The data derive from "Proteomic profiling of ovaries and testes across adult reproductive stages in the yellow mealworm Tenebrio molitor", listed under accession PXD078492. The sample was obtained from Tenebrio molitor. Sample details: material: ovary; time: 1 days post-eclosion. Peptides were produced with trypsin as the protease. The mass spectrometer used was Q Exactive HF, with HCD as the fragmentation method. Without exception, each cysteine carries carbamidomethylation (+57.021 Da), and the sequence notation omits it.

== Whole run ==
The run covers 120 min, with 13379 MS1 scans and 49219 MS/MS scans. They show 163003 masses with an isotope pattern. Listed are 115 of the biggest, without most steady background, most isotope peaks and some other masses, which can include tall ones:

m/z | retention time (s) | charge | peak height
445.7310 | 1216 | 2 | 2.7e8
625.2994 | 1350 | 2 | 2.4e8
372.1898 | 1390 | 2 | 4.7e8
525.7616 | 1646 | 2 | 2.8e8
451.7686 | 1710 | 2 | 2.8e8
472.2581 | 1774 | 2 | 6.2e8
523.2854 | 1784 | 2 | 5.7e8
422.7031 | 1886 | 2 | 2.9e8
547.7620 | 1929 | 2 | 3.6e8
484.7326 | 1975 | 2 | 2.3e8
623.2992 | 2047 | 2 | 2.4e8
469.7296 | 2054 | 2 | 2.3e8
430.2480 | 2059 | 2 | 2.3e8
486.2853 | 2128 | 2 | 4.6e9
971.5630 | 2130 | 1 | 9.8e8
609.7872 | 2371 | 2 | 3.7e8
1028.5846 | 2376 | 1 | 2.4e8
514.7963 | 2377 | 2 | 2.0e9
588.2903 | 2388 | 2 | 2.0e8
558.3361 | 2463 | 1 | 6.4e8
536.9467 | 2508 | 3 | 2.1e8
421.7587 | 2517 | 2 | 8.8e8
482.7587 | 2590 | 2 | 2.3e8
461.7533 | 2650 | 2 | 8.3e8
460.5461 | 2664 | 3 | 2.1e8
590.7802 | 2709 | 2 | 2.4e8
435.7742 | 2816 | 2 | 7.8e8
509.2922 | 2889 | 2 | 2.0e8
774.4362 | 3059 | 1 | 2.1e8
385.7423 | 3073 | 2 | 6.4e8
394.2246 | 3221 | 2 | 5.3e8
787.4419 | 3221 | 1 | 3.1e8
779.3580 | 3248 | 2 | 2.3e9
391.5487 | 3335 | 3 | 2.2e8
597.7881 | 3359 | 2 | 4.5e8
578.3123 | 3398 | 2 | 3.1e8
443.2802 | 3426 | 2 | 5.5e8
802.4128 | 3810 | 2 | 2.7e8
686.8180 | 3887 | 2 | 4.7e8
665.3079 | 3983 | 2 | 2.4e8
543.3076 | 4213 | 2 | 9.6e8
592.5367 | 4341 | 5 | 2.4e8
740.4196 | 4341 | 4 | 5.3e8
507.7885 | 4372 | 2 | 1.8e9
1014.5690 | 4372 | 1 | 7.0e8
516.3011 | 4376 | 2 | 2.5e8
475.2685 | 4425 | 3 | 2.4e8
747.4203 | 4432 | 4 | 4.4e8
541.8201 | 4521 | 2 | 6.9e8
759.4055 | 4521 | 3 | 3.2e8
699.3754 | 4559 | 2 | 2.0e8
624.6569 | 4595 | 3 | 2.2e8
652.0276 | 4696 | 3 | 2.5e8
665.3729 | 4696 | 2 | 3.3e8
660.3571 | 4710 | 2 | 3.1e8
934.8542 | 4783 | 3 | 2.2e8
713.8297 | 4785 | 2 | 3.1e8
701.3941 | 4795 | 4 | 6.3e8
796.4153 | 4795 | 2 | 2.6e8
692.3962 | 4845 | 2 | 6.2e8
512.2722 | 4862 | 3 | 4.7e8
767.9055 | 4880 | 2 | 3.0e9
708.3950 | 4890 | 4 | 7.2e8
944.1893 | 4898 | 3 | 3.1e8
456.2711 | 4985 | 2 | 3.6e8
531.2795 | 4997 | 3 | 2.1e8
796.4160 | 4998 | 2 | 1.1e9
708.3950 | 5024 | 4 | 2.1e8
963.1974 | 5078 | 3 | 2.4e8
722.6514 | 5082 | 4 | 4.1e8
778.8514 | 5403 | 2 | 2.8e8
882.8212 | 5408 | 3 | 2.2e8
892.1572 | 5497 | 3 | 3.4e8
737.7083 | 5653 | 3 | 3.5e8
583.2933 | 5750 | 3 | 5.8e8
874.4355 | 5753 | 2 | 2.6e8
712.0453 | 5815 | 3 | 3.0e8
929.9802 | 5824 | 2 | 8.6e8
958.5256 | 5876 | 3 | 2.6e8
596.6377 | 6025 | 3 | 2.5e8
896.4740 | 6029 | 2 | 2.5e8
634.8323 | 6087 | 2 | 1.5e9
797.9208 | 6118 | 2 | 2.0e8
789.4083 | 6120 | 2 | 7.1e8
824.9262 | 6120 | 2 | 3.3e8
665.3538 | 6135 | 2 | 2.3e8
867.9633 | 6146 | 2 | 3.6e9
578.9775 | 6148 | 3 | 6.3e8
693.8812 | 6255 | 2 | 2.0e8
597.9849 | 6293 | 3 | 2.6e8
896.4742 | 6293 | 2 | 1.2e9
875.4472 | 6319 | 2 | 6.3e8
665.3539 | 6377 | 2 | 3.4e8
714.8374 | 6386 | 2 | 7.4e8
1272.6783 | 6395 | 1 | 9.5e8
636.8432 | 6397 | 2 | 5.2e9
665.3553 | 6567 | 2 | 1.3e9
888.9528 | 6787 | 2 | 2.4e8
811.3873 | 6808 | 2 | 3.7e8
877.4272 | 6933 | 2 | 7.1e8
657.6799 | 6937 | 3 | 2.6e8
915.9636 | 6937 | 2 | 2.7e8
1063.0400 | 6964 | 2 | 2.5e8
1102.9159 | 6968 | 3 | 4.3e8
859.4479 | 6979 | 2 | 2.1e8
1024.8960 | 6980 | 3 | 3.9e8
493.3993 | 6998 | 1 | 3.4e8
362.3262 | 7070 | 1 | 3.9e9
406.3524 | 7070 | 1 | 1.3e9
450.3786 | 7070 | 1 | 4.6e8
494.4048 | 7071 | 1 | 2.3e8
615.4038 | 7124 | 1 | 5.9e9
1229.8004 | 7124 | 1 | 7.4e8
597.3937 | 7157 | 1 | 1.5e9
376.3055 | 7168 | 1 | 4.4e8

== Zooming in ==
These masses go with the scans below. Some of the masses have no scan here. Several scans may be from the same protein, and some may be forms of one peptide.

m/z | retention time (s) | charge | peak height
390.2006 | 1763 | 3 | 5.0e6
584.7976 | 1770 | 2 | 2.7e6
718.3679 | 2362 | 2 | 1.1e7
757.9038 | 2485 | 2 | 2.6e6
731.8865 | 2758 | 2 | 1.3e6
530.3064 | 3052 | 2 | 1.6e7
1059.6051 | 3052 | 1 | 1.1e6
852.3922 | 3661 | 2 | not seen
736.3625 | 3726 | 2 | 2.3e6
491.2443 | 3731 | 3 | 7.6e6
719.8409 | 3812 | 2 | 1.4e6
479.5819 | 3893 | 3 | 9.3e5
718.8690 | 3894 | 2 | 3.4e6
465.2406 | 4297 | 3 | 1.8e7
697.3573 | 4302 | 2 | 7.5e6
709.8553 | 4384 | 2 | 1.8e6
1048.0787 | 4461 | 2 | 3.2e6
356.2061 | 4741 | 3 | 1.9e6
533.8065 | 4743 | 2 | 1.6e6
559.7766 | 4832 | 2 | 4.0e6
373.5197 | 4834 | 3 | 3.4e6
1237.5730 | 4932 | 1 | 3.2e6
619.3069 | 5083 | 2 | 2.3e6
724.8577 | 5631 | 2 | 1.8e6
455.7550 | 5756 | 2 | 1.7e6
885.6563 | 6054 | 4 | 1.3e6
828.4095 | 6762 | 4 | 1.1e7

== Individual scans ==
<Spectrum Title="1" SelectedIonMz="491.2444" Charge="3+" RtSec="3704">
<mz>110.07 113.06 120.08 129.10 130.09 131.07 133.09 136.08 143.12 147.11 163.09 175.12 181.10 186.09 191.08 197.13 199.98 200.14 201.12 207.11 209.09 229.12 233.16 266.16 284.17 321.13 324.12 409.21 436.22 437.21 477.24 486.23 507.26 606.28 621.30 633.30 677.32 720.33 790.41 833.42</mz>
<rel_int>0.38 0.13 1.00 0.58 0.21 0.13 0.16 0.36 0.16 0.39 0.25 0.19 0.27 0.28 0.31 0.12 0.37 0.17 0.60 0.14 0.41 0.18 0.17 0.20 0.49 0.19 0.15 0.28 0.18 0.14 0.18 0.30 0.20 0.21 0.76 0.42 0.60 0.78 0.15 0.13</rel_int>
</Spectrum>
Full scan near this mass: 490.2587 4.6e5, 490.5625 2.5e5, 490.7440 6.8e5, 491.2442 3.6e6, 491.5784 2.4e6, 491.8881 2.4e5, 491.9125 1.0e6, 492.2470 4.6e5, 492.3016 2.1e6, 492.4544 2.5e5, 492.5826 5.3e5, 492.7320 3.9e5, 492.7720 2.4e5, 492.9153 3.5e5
Possible identities:
1. QPDIANISFSDHK	near certain
Assigned peaks: 110.07 [imm(H)]; 120.08 [imm(F)]; 129.10 [y_1-H2O]; 130.09 [y_1-NH3]; 147.11 [y_1]; 186.09 [int AN]; 201.12 [int IS]; 209.09 [b_2-NH3]; 229.12 [int DI]; 266.16 [y_2-H2O]; 284.17 [y_2]; 324.12 [b_3-NH3]; 436.22 [b_4-H2O]; 437.21 [b_4-NH3]; 486.23 [y_4]; 507.26 [b_5-H2O]; 621.30 [b_6-H2O]; 633.30 [y_5]; 720.33 [y_6]; 833.42 [y_7]

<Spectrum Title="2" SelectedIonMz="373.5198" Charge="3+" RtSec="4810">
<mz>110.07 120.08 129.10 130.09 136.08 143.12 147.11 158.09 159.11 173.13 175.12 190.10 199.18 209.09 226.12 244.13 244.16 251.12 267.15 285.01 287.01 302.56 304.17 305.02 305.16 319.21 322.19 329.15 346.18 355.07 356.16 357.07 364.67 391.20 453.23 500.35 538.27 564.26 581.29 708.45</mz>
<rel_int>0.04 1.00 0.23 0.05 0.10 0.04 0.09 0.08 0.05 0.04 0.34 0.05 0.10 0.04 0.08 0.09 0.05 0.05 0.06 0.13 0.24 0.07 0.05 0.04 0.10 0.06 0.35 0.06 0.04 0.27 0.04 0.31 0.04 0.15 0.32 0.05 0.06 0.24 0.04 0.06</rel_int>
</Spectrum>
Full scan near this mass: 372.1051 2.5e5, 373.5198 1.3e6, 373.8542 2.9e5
Possible identities:
1. DKFFQMFR	very likely
Assigned peaks: 120.08 [imm(F)]; 158.09 [y_1-NH3]; 175.12 [y_1]; 226.12 [b_2-H2O]; 244.13 [b_2]; 305.16 [y_2-NH3]; 322.19 [y_2]; 391.20 [b_3]; 453.23 [y_3]; 538.27 [b_4]; 564.26 [y_4-NH3]; 581.29 [y_4]

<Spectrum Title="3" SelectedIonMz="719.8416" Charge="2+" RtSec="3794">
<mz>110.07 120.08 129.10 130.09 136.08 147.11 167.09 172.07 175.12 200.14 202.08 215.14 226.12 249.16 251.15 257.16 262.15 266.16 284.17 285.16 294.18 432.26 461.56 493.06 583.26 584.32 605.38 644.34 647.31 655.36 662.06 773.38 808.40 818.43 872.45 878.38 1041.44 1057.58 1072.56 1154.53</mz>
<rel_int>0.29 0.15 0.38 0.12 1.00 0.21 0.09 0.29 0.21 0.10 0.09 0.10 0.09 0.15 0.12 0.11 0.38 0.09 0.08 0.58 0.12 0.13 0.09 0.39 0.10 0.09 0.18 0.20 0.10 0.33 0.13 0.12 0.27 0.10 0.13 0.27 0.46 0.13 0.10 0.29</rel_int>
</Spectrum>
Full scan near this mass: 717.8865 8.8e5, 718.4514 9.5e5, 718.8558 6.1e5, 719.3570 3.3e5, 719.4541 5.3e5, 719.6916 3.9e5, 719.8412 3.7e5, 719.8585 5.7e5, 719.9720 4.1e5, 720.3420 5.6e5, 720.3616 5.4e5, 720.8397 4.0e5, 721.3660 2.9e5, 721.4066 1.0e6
Possible identities:
1. NGLLYCANVGDSR	near certain
Assigned peaks: 136.08 [imm(Y)]; 172.07 [b_2]; 175.12 [y_1]; 257.16 [a_3]; 262.15 [y_2]; 285.16 [b_3]; 647.31 [y_6]; 878.38 [y_8]; 1041.44 [y_9]; 1154.53 [y_10]

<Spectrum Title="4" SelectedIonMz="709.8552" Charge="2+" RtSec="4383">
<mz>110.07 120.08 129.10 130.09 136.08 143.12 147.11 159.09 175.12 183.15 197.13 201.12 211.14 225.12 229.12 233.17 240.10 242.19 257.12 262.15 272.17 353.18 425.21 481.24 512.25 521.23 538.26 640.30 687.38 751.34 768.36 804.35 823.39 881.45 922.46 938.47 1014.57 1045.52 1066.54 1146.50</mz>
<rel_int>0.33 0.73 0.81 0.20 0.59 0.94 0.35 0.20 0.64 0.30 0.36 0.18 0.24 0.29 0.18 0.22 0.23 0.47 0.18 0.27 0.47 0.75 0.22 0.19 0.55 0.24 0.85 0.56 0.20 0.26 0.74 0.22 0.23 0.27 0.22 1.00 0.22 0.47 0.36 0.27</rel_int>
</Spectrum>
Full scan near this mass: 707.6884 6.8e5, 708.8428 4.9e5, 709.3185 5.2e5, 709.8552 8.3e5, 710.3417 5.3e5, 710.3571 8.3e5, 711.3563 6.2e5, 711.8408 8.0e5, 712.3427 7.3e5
Possible identities:
1. [Gln->pyro-Glu]-QLQQGLQQSYSR	near certain
Assigned peaks: 136.08 [imm(Y)]; 175.12 [y_1]; 197.13 [a_2]; 225.12 [b_2]; 257.12 [int QQ]; 262.15 [y_2]; 353.18 [b_3]; 425.21 [y_3]; 481.24 [b_4]; 512.25 [y_4]; 521.23 [b_5-NH3]; 538.26 [b_5]; 640.30 [y_5]; 751.34 [y_6-NH3]; 768.36 [y_6]; 881.45 [y_7]; 938.47 [y_8]; 1066.54 [y_9]

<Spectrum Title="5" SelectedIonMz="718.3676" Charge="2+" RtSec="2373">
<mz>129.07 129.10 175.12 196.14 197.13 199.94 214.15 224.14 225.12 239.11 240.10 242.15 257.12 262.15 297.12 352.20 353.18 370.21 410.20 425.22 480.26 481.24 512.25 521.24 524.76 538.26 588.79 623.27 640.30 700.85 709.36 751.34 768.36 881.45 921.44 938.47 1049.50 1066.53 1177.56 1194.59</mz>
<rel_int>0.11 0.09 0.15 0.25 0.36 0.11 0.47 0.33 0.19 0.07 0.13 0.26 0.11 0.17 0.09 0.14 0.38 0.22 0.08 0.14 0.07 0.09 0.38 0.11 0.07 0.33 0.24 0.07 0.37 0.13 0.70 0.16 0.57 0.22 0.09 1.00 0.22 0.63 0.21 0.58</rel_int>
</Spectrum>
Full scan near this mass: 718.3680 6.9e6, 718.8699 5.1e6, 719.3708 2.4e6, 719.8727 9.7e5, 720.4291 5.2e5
Compared with scan 4, the neutral mass is about 17.02 Da heavier. The peaks in common include that scan's y_2, y_3, y_4, y_5, y_6, y_7, y_8 and y_9. Shifted by that mass: scan 4's b_2 to 242.15, b_3 to 370.21.
Possible identities:
1. QLQQGLQQSYSR	near certain
Assigned peaks: 175.12 [y_1]; 214.15 [a_2]; 224.14 [b_2-H2O]; 225.12 [b_2-NH3]; 242.15 [b_2]; 257.12 [int QQ]; 262.15 [y_2]; 352.20 [b_3-H2O]; 353.18 [b_3-NH3]; 370.21 [b_3]; 425.22 [y_3]; 480.26 [b_4-H2O]; 481.24 [b_4-NH3]; 512.25 [y_4]; 524.76 [y_9-H2O++]; 538.26 [b_5-NH3]; 588.79 [y_10-H2O++]; 623.27 [y_5-NH3]; 640.30 [y_5]; 709.36 [p-H2O++]; 751.34 [y_6-NH3]; 768.36 [y_6]; 881.45 [y_7]; 921.44 [y_8-NH3]; 938.47 [y_8]; 1049.50 [y_9-NH3]; 1066.53 [y_9]; 1177.56 [y_10-NH3]; 1194.59 [y_10]

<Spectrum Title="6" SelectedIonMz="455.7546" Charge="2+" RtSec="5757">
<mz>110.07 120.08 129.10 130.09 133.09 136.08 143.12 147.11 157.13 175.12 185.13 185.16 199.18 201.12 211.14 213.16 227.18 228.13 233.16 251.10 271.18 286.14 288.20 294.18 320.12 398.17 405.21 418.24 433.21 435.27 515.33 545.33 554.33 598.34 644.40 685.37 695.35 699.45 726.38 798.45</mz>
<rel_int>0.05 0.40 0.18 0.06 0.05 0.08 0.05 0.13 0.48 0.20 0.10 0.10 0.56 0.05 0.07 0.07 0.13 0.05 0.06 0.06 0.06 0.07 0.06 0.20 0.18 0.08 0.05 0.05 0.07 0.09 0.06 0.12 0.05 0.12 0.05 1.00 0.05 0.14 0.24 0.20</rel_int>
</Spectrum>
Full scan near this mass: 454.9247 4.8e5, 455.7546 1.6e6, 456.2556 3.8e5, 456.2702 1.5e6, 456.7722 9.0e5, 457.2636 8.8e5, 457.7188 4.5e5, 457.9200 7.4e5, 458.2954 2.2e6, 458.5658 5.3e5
Possible identities:
1. ALGDFIFK	near certain
Assigned peaks: 120.08 [imm(F)]; 129.10 [y_1-H2O]; 130.09 [y_1-NH3]; 147.11 [y_1]; 157.13 [a_2]; 185.13 [b_2]; 286.14 [int LGD]; 294.18 [y_2]; 320.12 [int GDF]; 433.21 [int LGDF]; 554.33 [y_4]; 726.38 [y_6]

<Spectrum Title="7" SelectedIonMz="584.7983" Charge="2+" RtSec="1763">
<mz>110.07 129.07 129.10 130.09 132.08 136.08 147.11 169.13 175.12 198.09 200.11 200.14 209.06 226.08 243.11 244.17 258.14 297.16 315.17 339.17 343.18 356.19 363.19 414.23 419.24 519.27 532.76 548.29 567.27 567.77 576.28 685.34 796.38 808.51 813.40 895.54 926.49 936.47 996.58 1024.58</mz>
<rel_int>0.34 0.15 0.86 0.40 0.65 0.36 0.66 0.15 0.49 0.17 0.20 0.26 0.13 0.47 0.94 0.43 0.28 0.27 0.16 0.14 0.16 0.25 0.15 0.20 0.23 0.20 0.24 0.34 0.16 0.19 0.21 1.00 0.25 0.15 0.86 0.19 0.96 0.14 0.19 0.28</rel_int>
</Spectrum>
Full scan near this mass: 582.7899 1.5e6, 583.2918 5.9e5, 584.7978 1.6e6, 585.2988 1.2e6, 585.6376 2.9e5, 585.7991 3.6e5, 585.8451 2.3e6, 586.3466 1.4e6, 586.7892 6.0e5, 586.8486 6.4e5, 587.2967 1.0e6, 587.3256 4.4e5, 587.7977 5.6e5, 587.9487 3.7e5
Possible identities:
1. NQLQHELMR	near certain
Assigned peaks: 110.07 [imm(H)]; 175.12 [y_1]; 226.08 [b_2-NH3]; 243.11 [b_2]; 339.17 [b_3-NH3]; 343.18 [y_5++]; 356.19 [b_3]; 419.24 [y_3]; 519.27 [y_8-NH3++]; 548.29 [y_4]; 576.28 [p-NH3++]; 685.34 [y_5]; 796.38 [y_6-NH3]; 813.40 [y_6]; 926.49 [y_7]

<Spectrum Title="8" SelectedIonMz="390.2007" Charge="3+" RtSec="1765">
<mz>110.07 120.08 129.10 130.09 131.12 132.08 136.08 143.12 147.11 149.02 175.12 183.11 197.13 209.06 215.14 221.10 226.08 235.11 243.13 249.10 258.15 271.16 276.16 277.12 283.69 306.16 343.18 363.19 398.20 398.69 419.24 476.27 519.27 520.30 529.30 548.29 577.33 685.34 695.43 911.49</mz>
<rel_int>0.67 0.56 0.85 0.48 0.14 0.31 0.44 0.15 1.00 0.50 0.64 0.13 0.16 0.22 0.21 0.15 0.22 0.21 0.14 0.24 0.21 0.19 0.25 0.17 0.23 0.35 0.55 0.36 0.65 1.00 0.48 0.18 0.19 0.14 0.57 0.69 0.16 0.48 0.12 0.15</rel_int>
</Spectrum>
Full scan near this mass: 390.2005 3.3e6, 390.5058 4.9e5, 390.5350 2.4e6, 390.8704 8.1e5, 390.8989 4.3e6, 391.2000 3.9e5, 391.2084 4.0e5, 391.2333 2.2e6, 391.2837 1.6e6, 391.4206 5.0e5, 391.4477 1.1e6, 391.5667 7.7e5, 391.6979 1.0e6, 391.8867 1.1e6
The same neutral mass as scan 7, at another charge and at about the same time. The peaks in common include scan 7's y_1, y_3, y_4, y_5 and y_5++.
Possible identities:
1. NQLQHELMR	near certain
Assigned peaks: 110.07 [imm(H)]; 175.12 [y_1]; 215.14 [int EL-CO]; 226.08 [b_2-NH3]; 243.13 [int EL]; 306.16 [y_2]; 343.18 [y_5++]; 398.20 [y_6-H2O++]; 398.69 [y_6-NH3++]; 419.24 [y_3]; 519.27 [y_8-NH3++]; 548.29 [y_4]; 685.34 [y_5]

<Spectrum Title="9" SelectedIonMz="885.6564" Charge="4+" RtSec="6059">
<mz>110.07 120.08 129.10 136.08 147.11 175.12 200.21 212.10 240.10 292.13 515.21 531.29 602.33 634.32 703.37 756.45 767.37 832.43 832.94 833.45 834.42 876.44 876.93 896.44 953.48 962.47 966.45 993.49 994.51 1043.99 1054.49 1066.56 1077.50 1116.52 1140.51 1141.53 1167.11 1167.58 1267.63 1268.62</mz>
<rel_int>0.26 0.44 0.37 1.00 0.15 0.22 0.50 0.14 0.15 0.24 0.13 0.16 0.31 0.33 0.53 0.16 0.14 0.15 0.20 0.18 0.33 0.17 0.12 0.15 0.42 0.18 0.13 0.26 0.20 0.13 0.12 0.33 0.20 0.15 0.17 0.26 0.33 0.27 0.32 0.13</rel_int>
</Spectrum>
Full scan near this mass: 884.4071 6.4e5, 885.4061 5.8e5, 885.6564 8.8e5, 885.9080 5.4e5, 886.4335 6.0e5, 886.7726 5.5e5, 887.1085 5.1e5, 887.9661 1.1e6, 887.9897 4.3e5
Possible identities:
1. QAHMYTGEASNFNPQAHYQATLDQMTAELNR picked at isotope +2	very likely
Assigned peaks: 110.07 [imm(H)]; 120.08 [imm(F)]; 136.08 [imm(Y)]; 175.12 [y_1]; 531.29 [y_4]; 602.33 [y_5]; 703.37 [y_6]; 834.42 [y_7]; 962.47 [y_8]; 1043.99 [y_18++]; 1077.50 [y_9]

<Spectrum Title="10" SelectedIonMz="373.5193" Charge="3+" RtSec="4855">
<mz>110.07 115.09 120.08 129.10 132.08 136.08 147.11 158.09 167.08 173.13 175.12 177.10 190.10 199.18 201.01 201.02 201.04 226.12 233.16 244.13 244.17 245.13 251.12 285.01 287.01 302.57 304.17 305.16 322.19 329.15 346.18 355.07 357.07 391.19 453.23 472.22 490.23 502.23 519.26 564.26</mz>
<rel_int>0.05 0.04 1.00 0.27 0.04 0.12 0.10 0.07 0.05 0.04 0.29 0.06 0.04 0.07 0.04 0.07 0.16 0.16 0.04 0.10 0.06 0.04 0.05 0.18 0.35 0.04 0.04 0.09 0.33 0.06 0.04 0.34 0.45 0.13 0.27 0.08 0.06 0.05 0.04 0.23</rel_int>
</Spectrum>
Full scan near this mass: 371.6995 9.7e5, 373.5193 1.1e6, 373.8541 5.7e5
The same precursor as scan 2. Recurring here: that scan's b_2, b_3, y_1, y_2 and y_3.
Possible identities:
1. DKFFQMFR	likely
Assigned peaks: 120.08 [imm(F)]; 158.09 [y_1-NH3]; 175.12 [y_1]; 226.12 [b_2-H2O]; 244.13 [b_2]; 305.16 [y_2-NH3]; 322.19 [y_2]; 391.19 [b_3]; 453.23 [y_3]; 564.26 [y_4-NH3]

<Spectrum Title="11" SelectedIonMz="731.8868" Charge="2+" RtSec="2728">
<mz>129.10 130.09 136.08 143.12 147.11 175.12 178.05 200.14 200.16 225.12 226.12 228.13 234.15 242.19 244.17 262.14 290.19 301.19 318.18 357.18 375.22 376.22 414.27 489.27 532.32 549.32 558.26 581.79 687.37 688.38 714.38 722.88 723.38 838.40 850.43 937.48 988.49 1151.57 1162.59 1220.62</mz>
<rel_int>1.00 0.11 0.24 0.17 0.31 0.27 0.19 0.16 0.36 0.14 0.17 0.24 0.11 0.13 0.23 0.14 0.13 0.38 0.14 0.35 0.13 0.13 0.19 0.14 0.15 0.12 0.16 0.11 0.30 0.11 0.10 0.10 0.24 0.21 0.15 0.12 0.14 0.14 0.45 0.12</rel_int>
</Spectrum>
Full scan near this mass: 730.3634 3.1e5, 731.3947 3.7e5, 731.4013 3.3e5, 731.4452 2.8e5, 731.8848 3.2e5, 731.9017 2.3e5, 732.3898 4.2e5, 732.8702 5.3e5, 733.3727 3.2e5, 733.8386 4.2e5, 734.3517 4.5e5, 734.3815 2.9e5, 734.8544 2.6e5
Possible identities:
1. KATPQVSSDNFLR	likely
Assigned peaks: 175.12 [y_1]; 200.14 [b_2]; 301.19 [b_3]; 549.32 [y_4]; 581.79 [y_10++]; 722.88 [p-H2O++]; 838.40 [y_7]; 937.48 [y_8]; 1162.59 [y_10]

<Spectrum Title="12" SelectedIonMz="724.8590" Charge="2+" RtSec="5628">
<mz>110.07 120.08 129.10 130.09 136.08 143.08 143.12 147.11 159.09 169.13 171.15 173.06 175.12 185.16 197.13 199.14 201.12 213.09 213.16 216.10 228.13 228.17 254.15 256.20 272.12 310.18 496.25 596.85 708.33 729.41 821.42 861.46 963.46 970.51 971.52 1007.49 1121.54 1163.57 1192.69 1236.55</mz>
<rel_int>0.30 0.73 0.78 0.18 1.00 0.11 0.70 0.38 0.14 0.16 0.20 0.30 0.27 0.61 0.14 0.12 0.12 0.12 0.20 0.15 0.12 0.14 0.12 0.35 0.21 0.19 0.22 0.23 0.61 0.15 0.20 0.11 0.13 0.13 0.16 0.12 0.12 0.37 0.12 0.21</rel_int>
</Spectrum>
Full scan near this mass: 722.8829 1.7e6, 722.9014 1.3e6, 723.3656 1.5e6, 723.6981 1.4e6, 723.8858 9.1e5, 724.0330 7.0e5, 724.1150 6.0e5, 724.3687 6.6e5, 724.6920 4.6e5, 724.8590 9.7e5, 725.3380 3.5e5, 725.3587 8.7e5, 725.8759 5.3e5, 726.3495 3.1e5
Possible identities:
1. VLDNGELPDWYK	near certain
Assigned peaks: 129.10 [y_1-H2O]; 130.09 [y_1-NH3]; 136.08 [imm(Y)]; 147.11 [y_1]; 159.09 [imm(W)]; 185.16 [a_2]; 213.16 [b_2]; 310.18 [y_2]; 496.25 [y_3]; 708.33 [y_5]; 821.42 [y_6]; 1007.49 [y_8]; 1236.55 [y_10]

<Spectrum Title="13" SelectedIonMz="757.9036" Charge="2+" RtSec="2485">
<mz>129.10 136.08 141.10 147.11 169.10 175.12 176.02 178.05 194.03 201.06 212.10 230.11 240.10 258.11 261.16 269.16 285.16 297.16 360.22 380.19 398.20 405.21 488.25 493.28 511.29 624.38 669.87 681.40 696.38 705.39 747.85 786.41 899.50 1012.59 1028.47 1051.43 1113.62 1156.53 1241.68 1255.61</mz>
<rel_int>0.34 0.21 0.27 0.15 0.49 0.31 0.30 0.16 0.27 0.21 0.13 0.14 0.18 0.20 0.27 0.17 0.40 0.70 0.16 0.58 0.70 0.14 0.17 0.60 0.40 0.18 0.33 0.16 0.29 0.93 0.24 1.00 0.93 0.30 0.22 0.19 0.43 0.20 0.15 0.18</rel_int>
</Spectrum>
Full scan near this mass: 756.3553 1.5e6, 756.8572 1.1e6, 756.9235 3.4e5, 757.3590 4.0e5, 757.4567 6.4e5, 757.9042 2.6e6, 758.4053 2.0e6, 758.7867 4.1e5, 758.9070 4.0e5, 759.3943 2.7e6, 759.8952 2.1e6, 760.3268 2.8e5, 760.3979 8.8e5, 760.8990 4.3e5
Possible identities: no confident match

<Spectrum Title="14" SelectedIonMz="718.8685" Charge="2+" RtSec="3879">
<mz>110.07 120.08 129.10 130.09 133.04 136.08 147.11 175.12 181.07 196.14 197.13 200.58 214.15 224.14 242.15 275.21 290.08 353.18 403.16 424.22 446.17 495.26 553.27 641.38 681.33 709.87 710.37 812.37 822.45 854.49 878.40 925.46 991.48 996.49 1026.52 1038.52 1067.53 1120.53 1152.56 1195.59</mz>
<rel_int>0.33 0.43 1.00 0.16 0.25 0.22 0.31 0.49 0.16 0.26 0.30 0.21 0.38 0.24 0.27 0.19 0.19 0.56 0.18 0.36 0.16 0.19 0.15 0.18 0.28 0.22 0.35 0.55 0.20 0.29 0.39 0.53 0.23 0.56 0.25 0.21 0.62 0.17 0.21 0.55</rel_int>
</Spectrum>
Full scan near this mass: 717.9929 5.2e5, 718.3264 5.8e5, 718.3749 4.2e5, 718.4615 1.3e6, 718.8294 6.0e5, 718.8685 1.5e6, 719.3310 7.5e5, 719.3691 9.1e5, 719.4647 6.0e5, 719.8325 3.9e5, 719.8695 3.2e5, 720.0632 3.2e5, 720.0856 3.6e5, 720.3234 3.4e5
Possible identities:
1. QLQAALMQQSYR	near certain
Assigned peaks: 136.08 [imm(Y)]; 175.12 [y_1]; 214.15 [a_2]; 224.14 [b_2-H2O]; 242.15 [b_2]; 353.18 [b_3-NH3]; 424.22 [b_4-NH3]; 495.26 [b_5-NH3]; 553.27 [y_4]; 681.33 [y_5]; 709.87 [p-H2O++]; 710.37 [p-H2O++ isotope]; 812.37 [y_6]; 925.46 [y_7]; 996.49 [y_8]; 1067.53 [y_9]; 1195.59 [y_10]

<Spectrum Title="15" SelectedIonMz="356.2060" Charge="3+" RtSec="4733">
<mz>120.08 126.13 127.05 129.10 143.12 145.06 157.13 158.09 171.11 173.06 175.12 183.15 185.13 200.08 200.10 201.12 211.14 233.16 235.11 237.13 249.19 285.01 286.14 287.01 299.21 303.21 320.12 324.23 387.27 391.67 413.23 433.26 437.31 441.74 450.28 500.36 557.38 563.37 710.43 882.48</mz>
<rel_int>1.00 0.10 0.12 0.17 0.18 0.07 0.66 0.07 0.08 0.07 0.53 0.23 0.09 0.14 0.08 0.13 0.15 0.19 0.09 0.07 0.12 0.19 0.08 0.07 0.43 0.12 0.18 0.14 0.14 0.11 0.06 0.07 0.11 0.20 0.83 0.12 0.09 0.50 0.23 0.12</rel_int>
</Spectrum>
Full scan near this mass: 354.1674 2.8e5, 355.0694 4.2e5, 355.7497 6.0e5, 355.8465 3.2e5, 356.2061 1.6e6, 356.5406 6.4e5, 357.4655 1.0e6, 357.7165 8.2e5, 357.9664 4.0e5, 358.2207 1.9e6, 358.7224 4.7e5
Compared with scan 6, this peptide measures about 156.10 Da heavier. Shared peaks include that scan's b_2. Moved by the same mass: that scan's y_1 to 303.21 (y_2 here), y_2 to 450.28 (y_3 here), y_4 to 710.43 (y_5 here), y_6 to 882.48 (y_7 here).
Possible identities:
1. ALGDFIFKR	near certain
Assigned peaks: 120.08 [imm(F)]; 143.12 [int LG-CO]; 145.06 [int GD-CO]; 157.13 [a_2]; 158.09 [y_1-NH3]; 171.11 [int LG]; 173.06 [int GD]; 175.12 [y_1]; 185.13 [b_2]; 286.14 [int LGD]; 303.21 [y_2]; 320.12 [int GDF]; 413.23 [y_6++]; 441.74 [y_7++]; 450.28 [y_3]; 563.37 [y_4]; 710.43 [y_5]; 882.48 [y_7]

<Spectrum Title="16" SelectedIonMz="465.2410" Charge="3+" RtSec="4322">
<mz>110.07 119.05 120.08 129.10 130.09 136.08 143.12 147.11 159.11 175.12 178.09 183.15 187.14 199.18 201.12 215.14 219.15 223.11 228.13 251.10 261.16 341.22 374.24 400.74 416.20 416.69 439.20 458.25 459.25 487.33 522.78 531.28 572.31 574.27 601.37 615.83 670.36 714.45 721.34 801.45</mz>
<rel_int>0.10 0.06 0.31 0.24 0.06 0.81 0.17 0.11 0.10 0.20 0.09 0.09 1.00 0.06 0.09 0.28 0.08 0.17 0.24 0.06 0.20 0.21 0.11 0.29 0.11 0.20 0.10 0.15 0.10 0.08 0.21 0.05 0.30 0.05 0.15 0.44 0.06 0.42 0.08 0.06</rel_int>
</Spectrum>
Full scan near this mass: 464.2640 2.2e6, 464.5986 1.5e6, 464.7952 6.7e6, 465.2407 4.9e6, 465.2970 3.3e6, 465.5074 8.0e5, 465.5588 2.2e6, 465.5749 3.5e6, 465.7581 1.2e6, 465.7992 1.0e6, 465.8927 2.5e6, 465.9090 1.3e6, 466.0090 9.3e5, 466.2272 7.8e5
Possible identities:
1. YSVEDIENLRR	near certain
Assigned peaks: 136.08 [imm(Y)]; 175.12 [y_1]; 223.11 [a_2]; 251.10 [b_2]; 400.74 [y_6++]; 458.25 [y_7++]; 522.78 [y_8++]; 572.31 [y_9++]; 615.83 [y_10++]; 670.36 [y_5-NH3]

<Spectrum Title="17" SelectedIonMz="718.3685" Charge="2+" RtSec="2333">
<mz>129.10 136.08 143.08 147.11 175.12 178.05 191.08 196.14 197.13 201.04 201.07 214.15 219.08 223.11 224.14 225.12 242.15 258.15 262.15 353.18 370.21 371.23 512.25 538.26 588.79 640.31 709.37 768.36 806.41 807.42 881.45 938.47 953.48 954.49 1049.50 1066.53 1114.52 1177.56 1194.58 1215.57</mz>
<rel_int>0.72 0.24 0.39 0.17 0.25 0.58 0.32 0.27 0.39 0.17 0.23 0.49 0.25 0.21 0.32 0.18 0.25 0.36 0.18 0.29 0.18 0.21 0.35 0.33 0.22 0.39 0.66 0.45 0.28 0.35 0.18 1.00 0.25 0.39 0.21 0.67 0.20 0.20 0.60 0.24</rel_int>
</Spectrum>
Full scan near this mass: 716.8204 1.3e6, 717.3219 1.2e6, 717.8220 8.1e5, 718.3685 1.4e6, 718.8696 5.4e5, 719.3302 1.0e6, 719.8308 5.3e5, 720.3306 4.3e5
The same precursor as scan 5. The peaks in common include that scan's y_2, y_4, y_5, y_6, y_7, y_8, y_9 and y_10.
Possible identities:
1. QLQQGLQQSYSR	near certain
Assigned peaks: 136.08 [imm(Y)]; 175.12 [y_1]; 214.15 [a_2]; 224.14 [b_2-H2O]; 225.12 [b_2-NH3]; 242.15 [b_2]; 262.15 [y_2]; 353.18 [b_3-NH3]; 370.21 [b_3]; 512.25 [y_4]; 538.26 [b_5-NH3]; 588.79 [y_10-H2O++]; 640.31 [y_5]; 709.37 [p-H2O++]; 768.36 [y_6]; 881.45 [y_7]; 938.47 [y_8]; 1049.50 [y_9-NH3]; 1066.53 [y_9]; 1177.56 [y_10-NH3]; 1194.58 [y_10]

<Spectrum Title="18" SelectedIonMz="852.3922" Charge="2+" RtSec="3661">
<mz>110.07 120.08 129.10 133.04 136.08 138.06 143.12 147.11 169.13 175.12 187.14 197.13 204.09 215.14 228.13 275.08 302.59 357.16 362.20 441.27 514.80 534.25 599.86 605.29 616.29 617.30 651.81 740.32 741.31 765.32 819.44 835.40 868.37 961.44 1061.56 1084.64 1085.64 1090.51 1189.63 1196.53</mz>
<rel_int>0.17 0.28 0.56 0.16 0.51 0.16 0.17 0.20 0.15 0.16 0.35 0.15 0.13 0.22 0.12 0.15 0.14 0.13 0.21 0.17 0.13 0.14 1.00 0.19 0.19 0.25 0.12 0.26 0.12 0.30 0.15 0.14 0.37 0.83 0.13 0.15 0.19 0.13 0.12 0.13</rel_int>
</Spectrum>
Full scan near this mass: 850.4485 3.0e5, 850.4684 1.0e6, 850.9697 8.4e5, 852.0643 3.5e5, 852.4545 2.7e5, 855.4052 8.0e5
Possible identities:
1. TIYENNVQSFCNGR picked at isotope +2	toss-up
Assigned peaks: 120.08 [imm(F)]; 133.04 [imm(C(cam))]; 136.08 [imm(Y)]; 175.12 [y_1]; 187.14 [a_2]; 197.13 [b_2-H2O]; 215.14 [b_2]; 740.32 [y_6]; 868.37 [y_7]

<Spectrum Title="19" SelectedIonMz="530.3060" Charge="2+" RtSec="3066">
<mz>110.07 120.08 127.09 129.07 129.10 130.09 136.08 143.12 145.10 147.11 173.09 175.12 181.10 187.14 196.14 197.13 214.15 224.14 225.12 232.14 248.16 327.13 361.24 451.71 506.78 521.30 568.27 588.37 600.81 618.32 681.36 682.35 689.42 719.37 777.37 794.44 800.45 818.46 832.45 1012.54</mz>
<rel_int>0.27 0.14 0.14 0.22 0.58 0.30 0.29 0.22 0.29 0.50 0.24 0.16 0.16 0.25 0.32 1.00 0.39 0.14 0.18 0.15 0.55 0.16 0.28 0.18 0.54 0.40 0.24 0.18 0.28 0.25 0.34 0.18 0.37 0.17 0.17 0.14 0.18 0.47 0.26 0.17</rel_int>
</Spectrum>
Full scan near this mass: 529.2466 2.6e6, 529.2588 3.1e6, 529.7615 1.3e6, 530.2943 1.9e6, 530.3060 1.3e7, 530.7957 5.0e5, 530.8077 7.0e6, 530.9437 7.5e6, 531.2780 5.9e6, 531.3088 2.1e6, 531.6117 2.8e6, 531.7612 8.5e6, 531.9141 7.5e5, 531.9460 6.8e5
Possible identities:
1. QIETNLLTK	near certain
Assigned peaks: 129.10 [y_1-H2O]; 130.09 [y_1-NH3]; 147.11 [y_1]; 214.15 [a_2]; 224.14 [b_2-H2O]; 225.12 [b_2-NH3]; 248.16 [y_2]; 361.24 [y_3]; 521.30 [p-H2O++]; 568.27 [b_5-H2O]; 588.37 [y_5]; 681.36 [b_6-H2O]; 689.42 [y_6]; 794.44 [b_7-H2O]; 800.45 [y_7-H2O]; 818.46 [y_7]

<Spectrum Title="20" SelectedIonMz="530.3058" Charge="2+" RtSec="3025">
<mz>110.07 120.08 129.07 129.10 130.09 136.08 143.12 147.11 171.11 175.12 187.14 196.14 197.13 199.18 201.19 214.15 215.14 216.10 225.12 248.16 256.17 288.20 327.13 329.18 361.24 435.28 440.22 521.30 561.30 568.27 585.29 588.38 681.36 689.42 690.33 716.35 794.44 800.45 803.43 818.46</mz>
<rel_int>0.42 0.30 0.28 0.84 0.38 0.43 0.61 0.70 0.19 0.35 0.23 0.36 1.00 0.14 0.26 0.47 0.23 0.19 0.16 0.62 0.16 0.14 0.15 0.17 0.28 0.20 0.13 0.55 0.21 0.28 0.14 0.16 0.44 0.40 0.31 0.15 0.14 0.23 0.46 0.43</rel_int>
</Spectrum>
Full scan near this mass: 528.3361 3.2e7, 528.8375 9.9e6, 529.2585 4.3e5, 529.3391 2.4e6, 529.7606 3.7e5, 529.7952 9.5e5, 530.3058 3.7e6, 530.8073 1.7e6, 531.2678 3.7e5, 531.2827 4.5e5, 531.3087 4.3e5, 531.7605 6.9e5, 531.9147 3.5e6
Same precursor as scan 19. Shared peaks include that scan's y_1, y_2, y_3, y_5, y_6 and y_7.
Possible identities:
1. QIETNLLTK	near certain
Assigned peaks: 129.10 [y_1-H2O]; 130.09 [y_1-NH3]; 147.11 [y_1]; 214.15 [a_2]; 225.12 [b_2-NH3]; 248.16 [y_2]; 329.18 [int TNL]; 361.24 [y_3]; 521.30 [p-H2O++]; 568.27 [b_5-H2O]; 588.38 [y_5]; 681.36 [b_6-H2O]; 689.42 [y_6]; 794.44 [b_7-H2O]; 800.45 [y_7-H2O]; 818.46 [y_7]

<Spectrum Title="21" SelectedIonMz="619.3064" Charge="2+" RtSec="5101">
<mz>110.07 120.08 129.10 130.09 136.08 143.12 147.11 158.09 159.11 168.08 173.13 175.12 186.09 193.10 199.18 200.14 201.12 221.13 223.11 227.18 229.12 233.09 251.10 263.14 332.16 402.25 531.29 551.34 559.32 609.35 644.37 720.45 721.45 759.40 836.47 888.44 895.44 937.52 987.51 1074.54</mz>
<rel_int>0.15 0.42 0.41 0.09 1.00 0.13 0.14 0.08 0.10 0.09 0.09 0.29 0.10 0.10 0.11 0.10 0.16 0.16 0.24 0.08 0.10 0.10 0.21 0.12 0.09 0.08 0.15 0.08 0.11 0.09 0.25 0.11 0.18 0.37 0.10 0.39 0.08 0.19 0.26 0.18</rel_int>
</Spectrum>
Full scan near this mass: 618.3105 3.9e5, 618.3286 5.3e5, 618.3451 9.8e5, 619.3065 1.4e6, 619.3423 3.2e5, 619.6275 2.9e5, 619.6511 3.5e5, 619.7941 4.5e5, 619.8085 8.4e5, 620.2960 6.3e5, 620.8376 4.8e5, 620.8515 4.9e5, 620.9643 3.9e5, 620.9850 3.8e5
Possible identities:
1. YSVEDIENLR	near certain
Assigned peaks: 136.08 [imm(Y)]; 158.09 [y_1-NH3]; 175.12 [y_1]; 201.12 [int VE-CO]; 223.11 [a_2]; 229.12 [int VE]; 233.09 [b_2-H2O]; 251.10 [b_2]; 332.16 [b_3-H2O]; 402.25 [y_3]; 531.29 [y_4]; 644.37 [y_5]; 759.40 [y_6]; 888.44 [y_7]; 987.51 [y_8]; 1074.54 [y_9]

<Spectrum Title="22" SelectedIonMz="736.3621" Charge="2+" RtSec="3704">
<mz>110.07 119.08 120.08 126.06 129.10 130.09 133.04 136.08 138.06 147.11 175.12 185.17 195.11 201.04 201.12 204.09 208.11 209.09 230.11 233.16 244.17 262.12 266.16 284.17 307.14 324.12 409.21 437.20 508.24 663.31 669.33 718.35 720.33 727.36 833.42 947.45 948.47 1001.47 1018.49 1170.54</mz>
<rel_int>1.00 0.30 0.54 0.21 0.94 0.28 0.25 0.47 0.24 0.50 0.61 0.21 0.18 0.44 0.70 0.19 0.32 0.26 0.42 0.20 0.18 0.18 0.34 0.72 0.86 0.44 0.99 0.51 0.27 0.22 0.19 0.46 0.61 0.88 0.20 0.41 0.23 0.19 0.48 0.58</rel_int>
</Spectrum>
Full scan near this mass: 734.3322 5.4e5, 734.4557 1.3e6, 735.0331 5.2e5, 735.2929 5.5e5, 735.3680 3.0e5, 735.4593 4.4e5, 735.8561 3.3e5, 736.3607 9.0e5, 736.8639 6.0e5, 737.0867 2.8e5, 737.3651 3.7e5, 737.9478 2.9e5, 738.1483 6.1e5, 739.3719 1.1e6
Same neutral mass as scan 1, in a different charge state and at about the same time. Shared peaks include scan 1's y_1, y_2, y_6 and y_7.
Possible identities:
1. QPDIANISFSDHK	near certain
Assigned peaks: 110.07 [imm(H)]; 120.08 [imm(F)]; 129.10 [y_1-H2O]; 130.09 [y_1-NH3]; 147.11 [y_1]; 201.12 [int IS]; 208.11 [b_2-H2O]; 209.09 [b_2-NH3]; 266.16 [y_2-H2O]; 284.17 [y_2]; 324.12 [b_3-NH3]; 437.20 [b_4-NH3]; 508.24 [b_5-NH3]; 663.31 [b_12++]; 720.33 [y_6]; 727.36 [p-H2O++]; 833.42 [y_7]; 947.45 [y_8]; 1001.47 [y_9-NH3]; 1018.49 [y_9]; 1170.54 [b_11-H2O]

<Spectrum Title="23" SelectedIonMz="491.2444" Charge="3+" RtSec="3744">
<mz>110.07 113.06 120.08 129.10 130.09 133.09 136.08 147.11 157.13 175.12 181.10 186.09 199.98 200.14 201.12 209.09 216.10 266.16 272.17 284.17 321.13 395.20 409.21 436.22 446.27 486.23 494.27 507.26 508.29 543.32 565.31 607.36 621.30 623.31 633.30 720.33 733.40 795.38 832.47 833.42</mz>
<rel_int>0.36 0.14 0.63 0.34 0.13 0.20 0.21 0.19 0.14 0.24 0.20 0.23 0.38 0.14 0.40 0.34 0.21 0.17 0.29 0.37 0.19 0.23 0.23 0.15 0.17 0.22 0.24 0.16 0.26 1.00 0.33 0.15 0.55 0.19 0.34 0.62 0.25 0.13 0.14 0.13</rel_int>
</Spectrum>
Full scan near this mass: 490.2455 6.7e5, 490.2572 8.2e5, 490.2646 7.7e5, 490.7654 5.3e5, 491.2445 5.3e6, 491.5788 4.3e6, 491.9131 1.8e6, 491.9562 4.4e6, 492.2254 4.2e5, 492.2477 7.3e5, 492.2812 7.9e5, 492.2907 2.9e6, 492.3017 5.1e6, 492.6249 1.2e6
Same precursor as scan 1. The peaks in common include scan 1's y_1, y_2, y_4, y_5, y_6 and y_7.
Possible identities:
1. QPDIANISFSDHK	near certain
Assigned peaks: 110.07 [imm(H)]; 120.08 [imm(F)]; 129.10 [y_1-H2O]; 130.09 [y_1-NH3]; 147.11 [y_1]; 209.09 [b_2-NH3]; 266.16 [y_2-H2O]; 284.17 [y_2]; 436.22 [b_4-H2O]; 486.23 [y_4]; 507.26 [b_5-H2O]; 621.30 [b_6-H2O]; 633.30 [y_5]; 720.33 [y_6]; 833.42 [y_7]

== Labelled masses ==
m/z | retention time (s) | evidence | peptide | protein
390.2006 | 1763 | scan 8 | NQLQHELMR | Uncharacterized protein (A0A8J6H2Z4)
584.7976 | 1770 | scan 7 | NQLQHELMR | Uncharacterized protein (A0A8J6H2Z4)
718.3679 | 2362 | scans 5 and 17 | QLQQGLQQSYSR | Uncharacterized protein (A0A8J6H2Z4)
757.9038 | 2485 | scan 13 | unassigned | -
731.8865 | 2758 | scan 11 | KATPQVSSDNFLR (uncertain) | -
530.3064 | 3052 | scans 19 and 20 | QIETNLLTK | Uncharacterized protein (A0A8J6H2Z4)
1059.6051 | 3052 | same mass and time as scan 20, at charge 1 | QIETNLLTK | Uncharacterized protein (A0A8J6H2Z4)
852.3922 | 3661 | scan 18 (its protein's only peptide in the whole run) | TIYENNVQSFCNGR picked at isotope +2 (uncertain) | Non-lysosomal glucosylceramidase (A0A8J6HF25), if the peptide is right (rests on one peptide)
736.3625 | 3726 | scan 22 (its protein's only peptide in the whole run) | QPDIANISFSDHK | Cleavage stimulation factor subunit 1 (A0A8J6HRP0) (rests on one peptide)
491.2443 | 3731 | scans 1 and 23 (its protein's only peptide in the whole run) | QPDIANISFSDHK | Cleavage stimulation factor subunit 1 (A0A8J6HRP0) (rests on one peptide)
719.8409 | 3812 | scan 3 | NGLLYCANVGDSR | protein-serine/threonine phosphatase (A0A8J6LB16)
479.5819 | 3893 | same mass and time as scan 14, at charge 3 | QLQAALMQQSYR | Uncharacterized protein (A0A8J6H2Z4)
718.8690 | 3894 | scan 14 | QLQAALMQQSYR | Uncharacterized protein (A0A8J6H2Z4)
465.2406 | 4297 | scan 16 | YSVEDIENLRR | Uncharacterized protein (A0A8J6H2Z4)
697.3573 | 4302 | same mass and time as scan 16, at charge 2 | YSVEDIENLRR | Uncharacterized protein (A0A8J6H2Z4)
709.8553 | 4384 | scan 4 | [Gln->pyro-Glu]-QLQQGLQQSYSR | Uncharacterized protein (A0A8J6H2Z4)
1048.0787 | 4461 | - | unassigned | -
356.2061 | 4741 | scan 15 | ALGDFIFKR | protein-serine/threonine phosphatase (A0A8J6LB16)
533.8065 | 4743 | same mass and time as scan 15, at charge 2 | ALGDFIFKR | protein-serine/threonine phosphatase (A0A8J6LB16)
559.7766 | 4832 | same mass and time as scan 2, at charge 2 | DKFFQMFR | Uncharacterized protein (A0A8J6H2Z4)
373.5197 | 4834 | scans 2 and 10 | DKFFQMFR | Uncharacterized protein (A0A8J6H2Z4)
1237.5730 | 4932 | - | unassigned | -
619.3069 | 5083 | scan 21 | YSVEDIENLR | Uncharacterized protein (A0A8J6H2Z4)
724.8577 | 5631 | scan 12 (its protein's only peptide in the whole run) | VLDNGELPDWYK | Non-lysosomal glucosylceramidase (A0A8J6HF25) (rests on one peptide)
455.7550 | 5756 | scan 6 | ALGDFIFK | protein-serine/threonine phosphatase (A0A8J6LB16)
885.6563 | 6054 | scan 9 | QAHMYTGEASNFNPQAHYQATLDQMTAELNR picked at isotope +2 | Uncharacterized protein (A0A8J6H2Z4)
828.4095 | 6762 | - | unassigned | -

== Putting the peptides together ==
- Scans 2, 4, 5, 7, 8, 9, 14, 16, 17, 19, 20 and 21: 8 peptides of Uncharacterized protein (GEV33_015547, A0A8J6H2Z4). These scans cover residues 286-305, 315-322, 362-404 and 432-452 of its 604 residues. Scan 10 may belong here too.
- Scans 3, 6 and 15: 3 peptides of protein-serine/threonine phosphatase (GEV33_010144, A0A8J6LB16). These scans cover residues 126-138 and 186-194 of its 733 residues.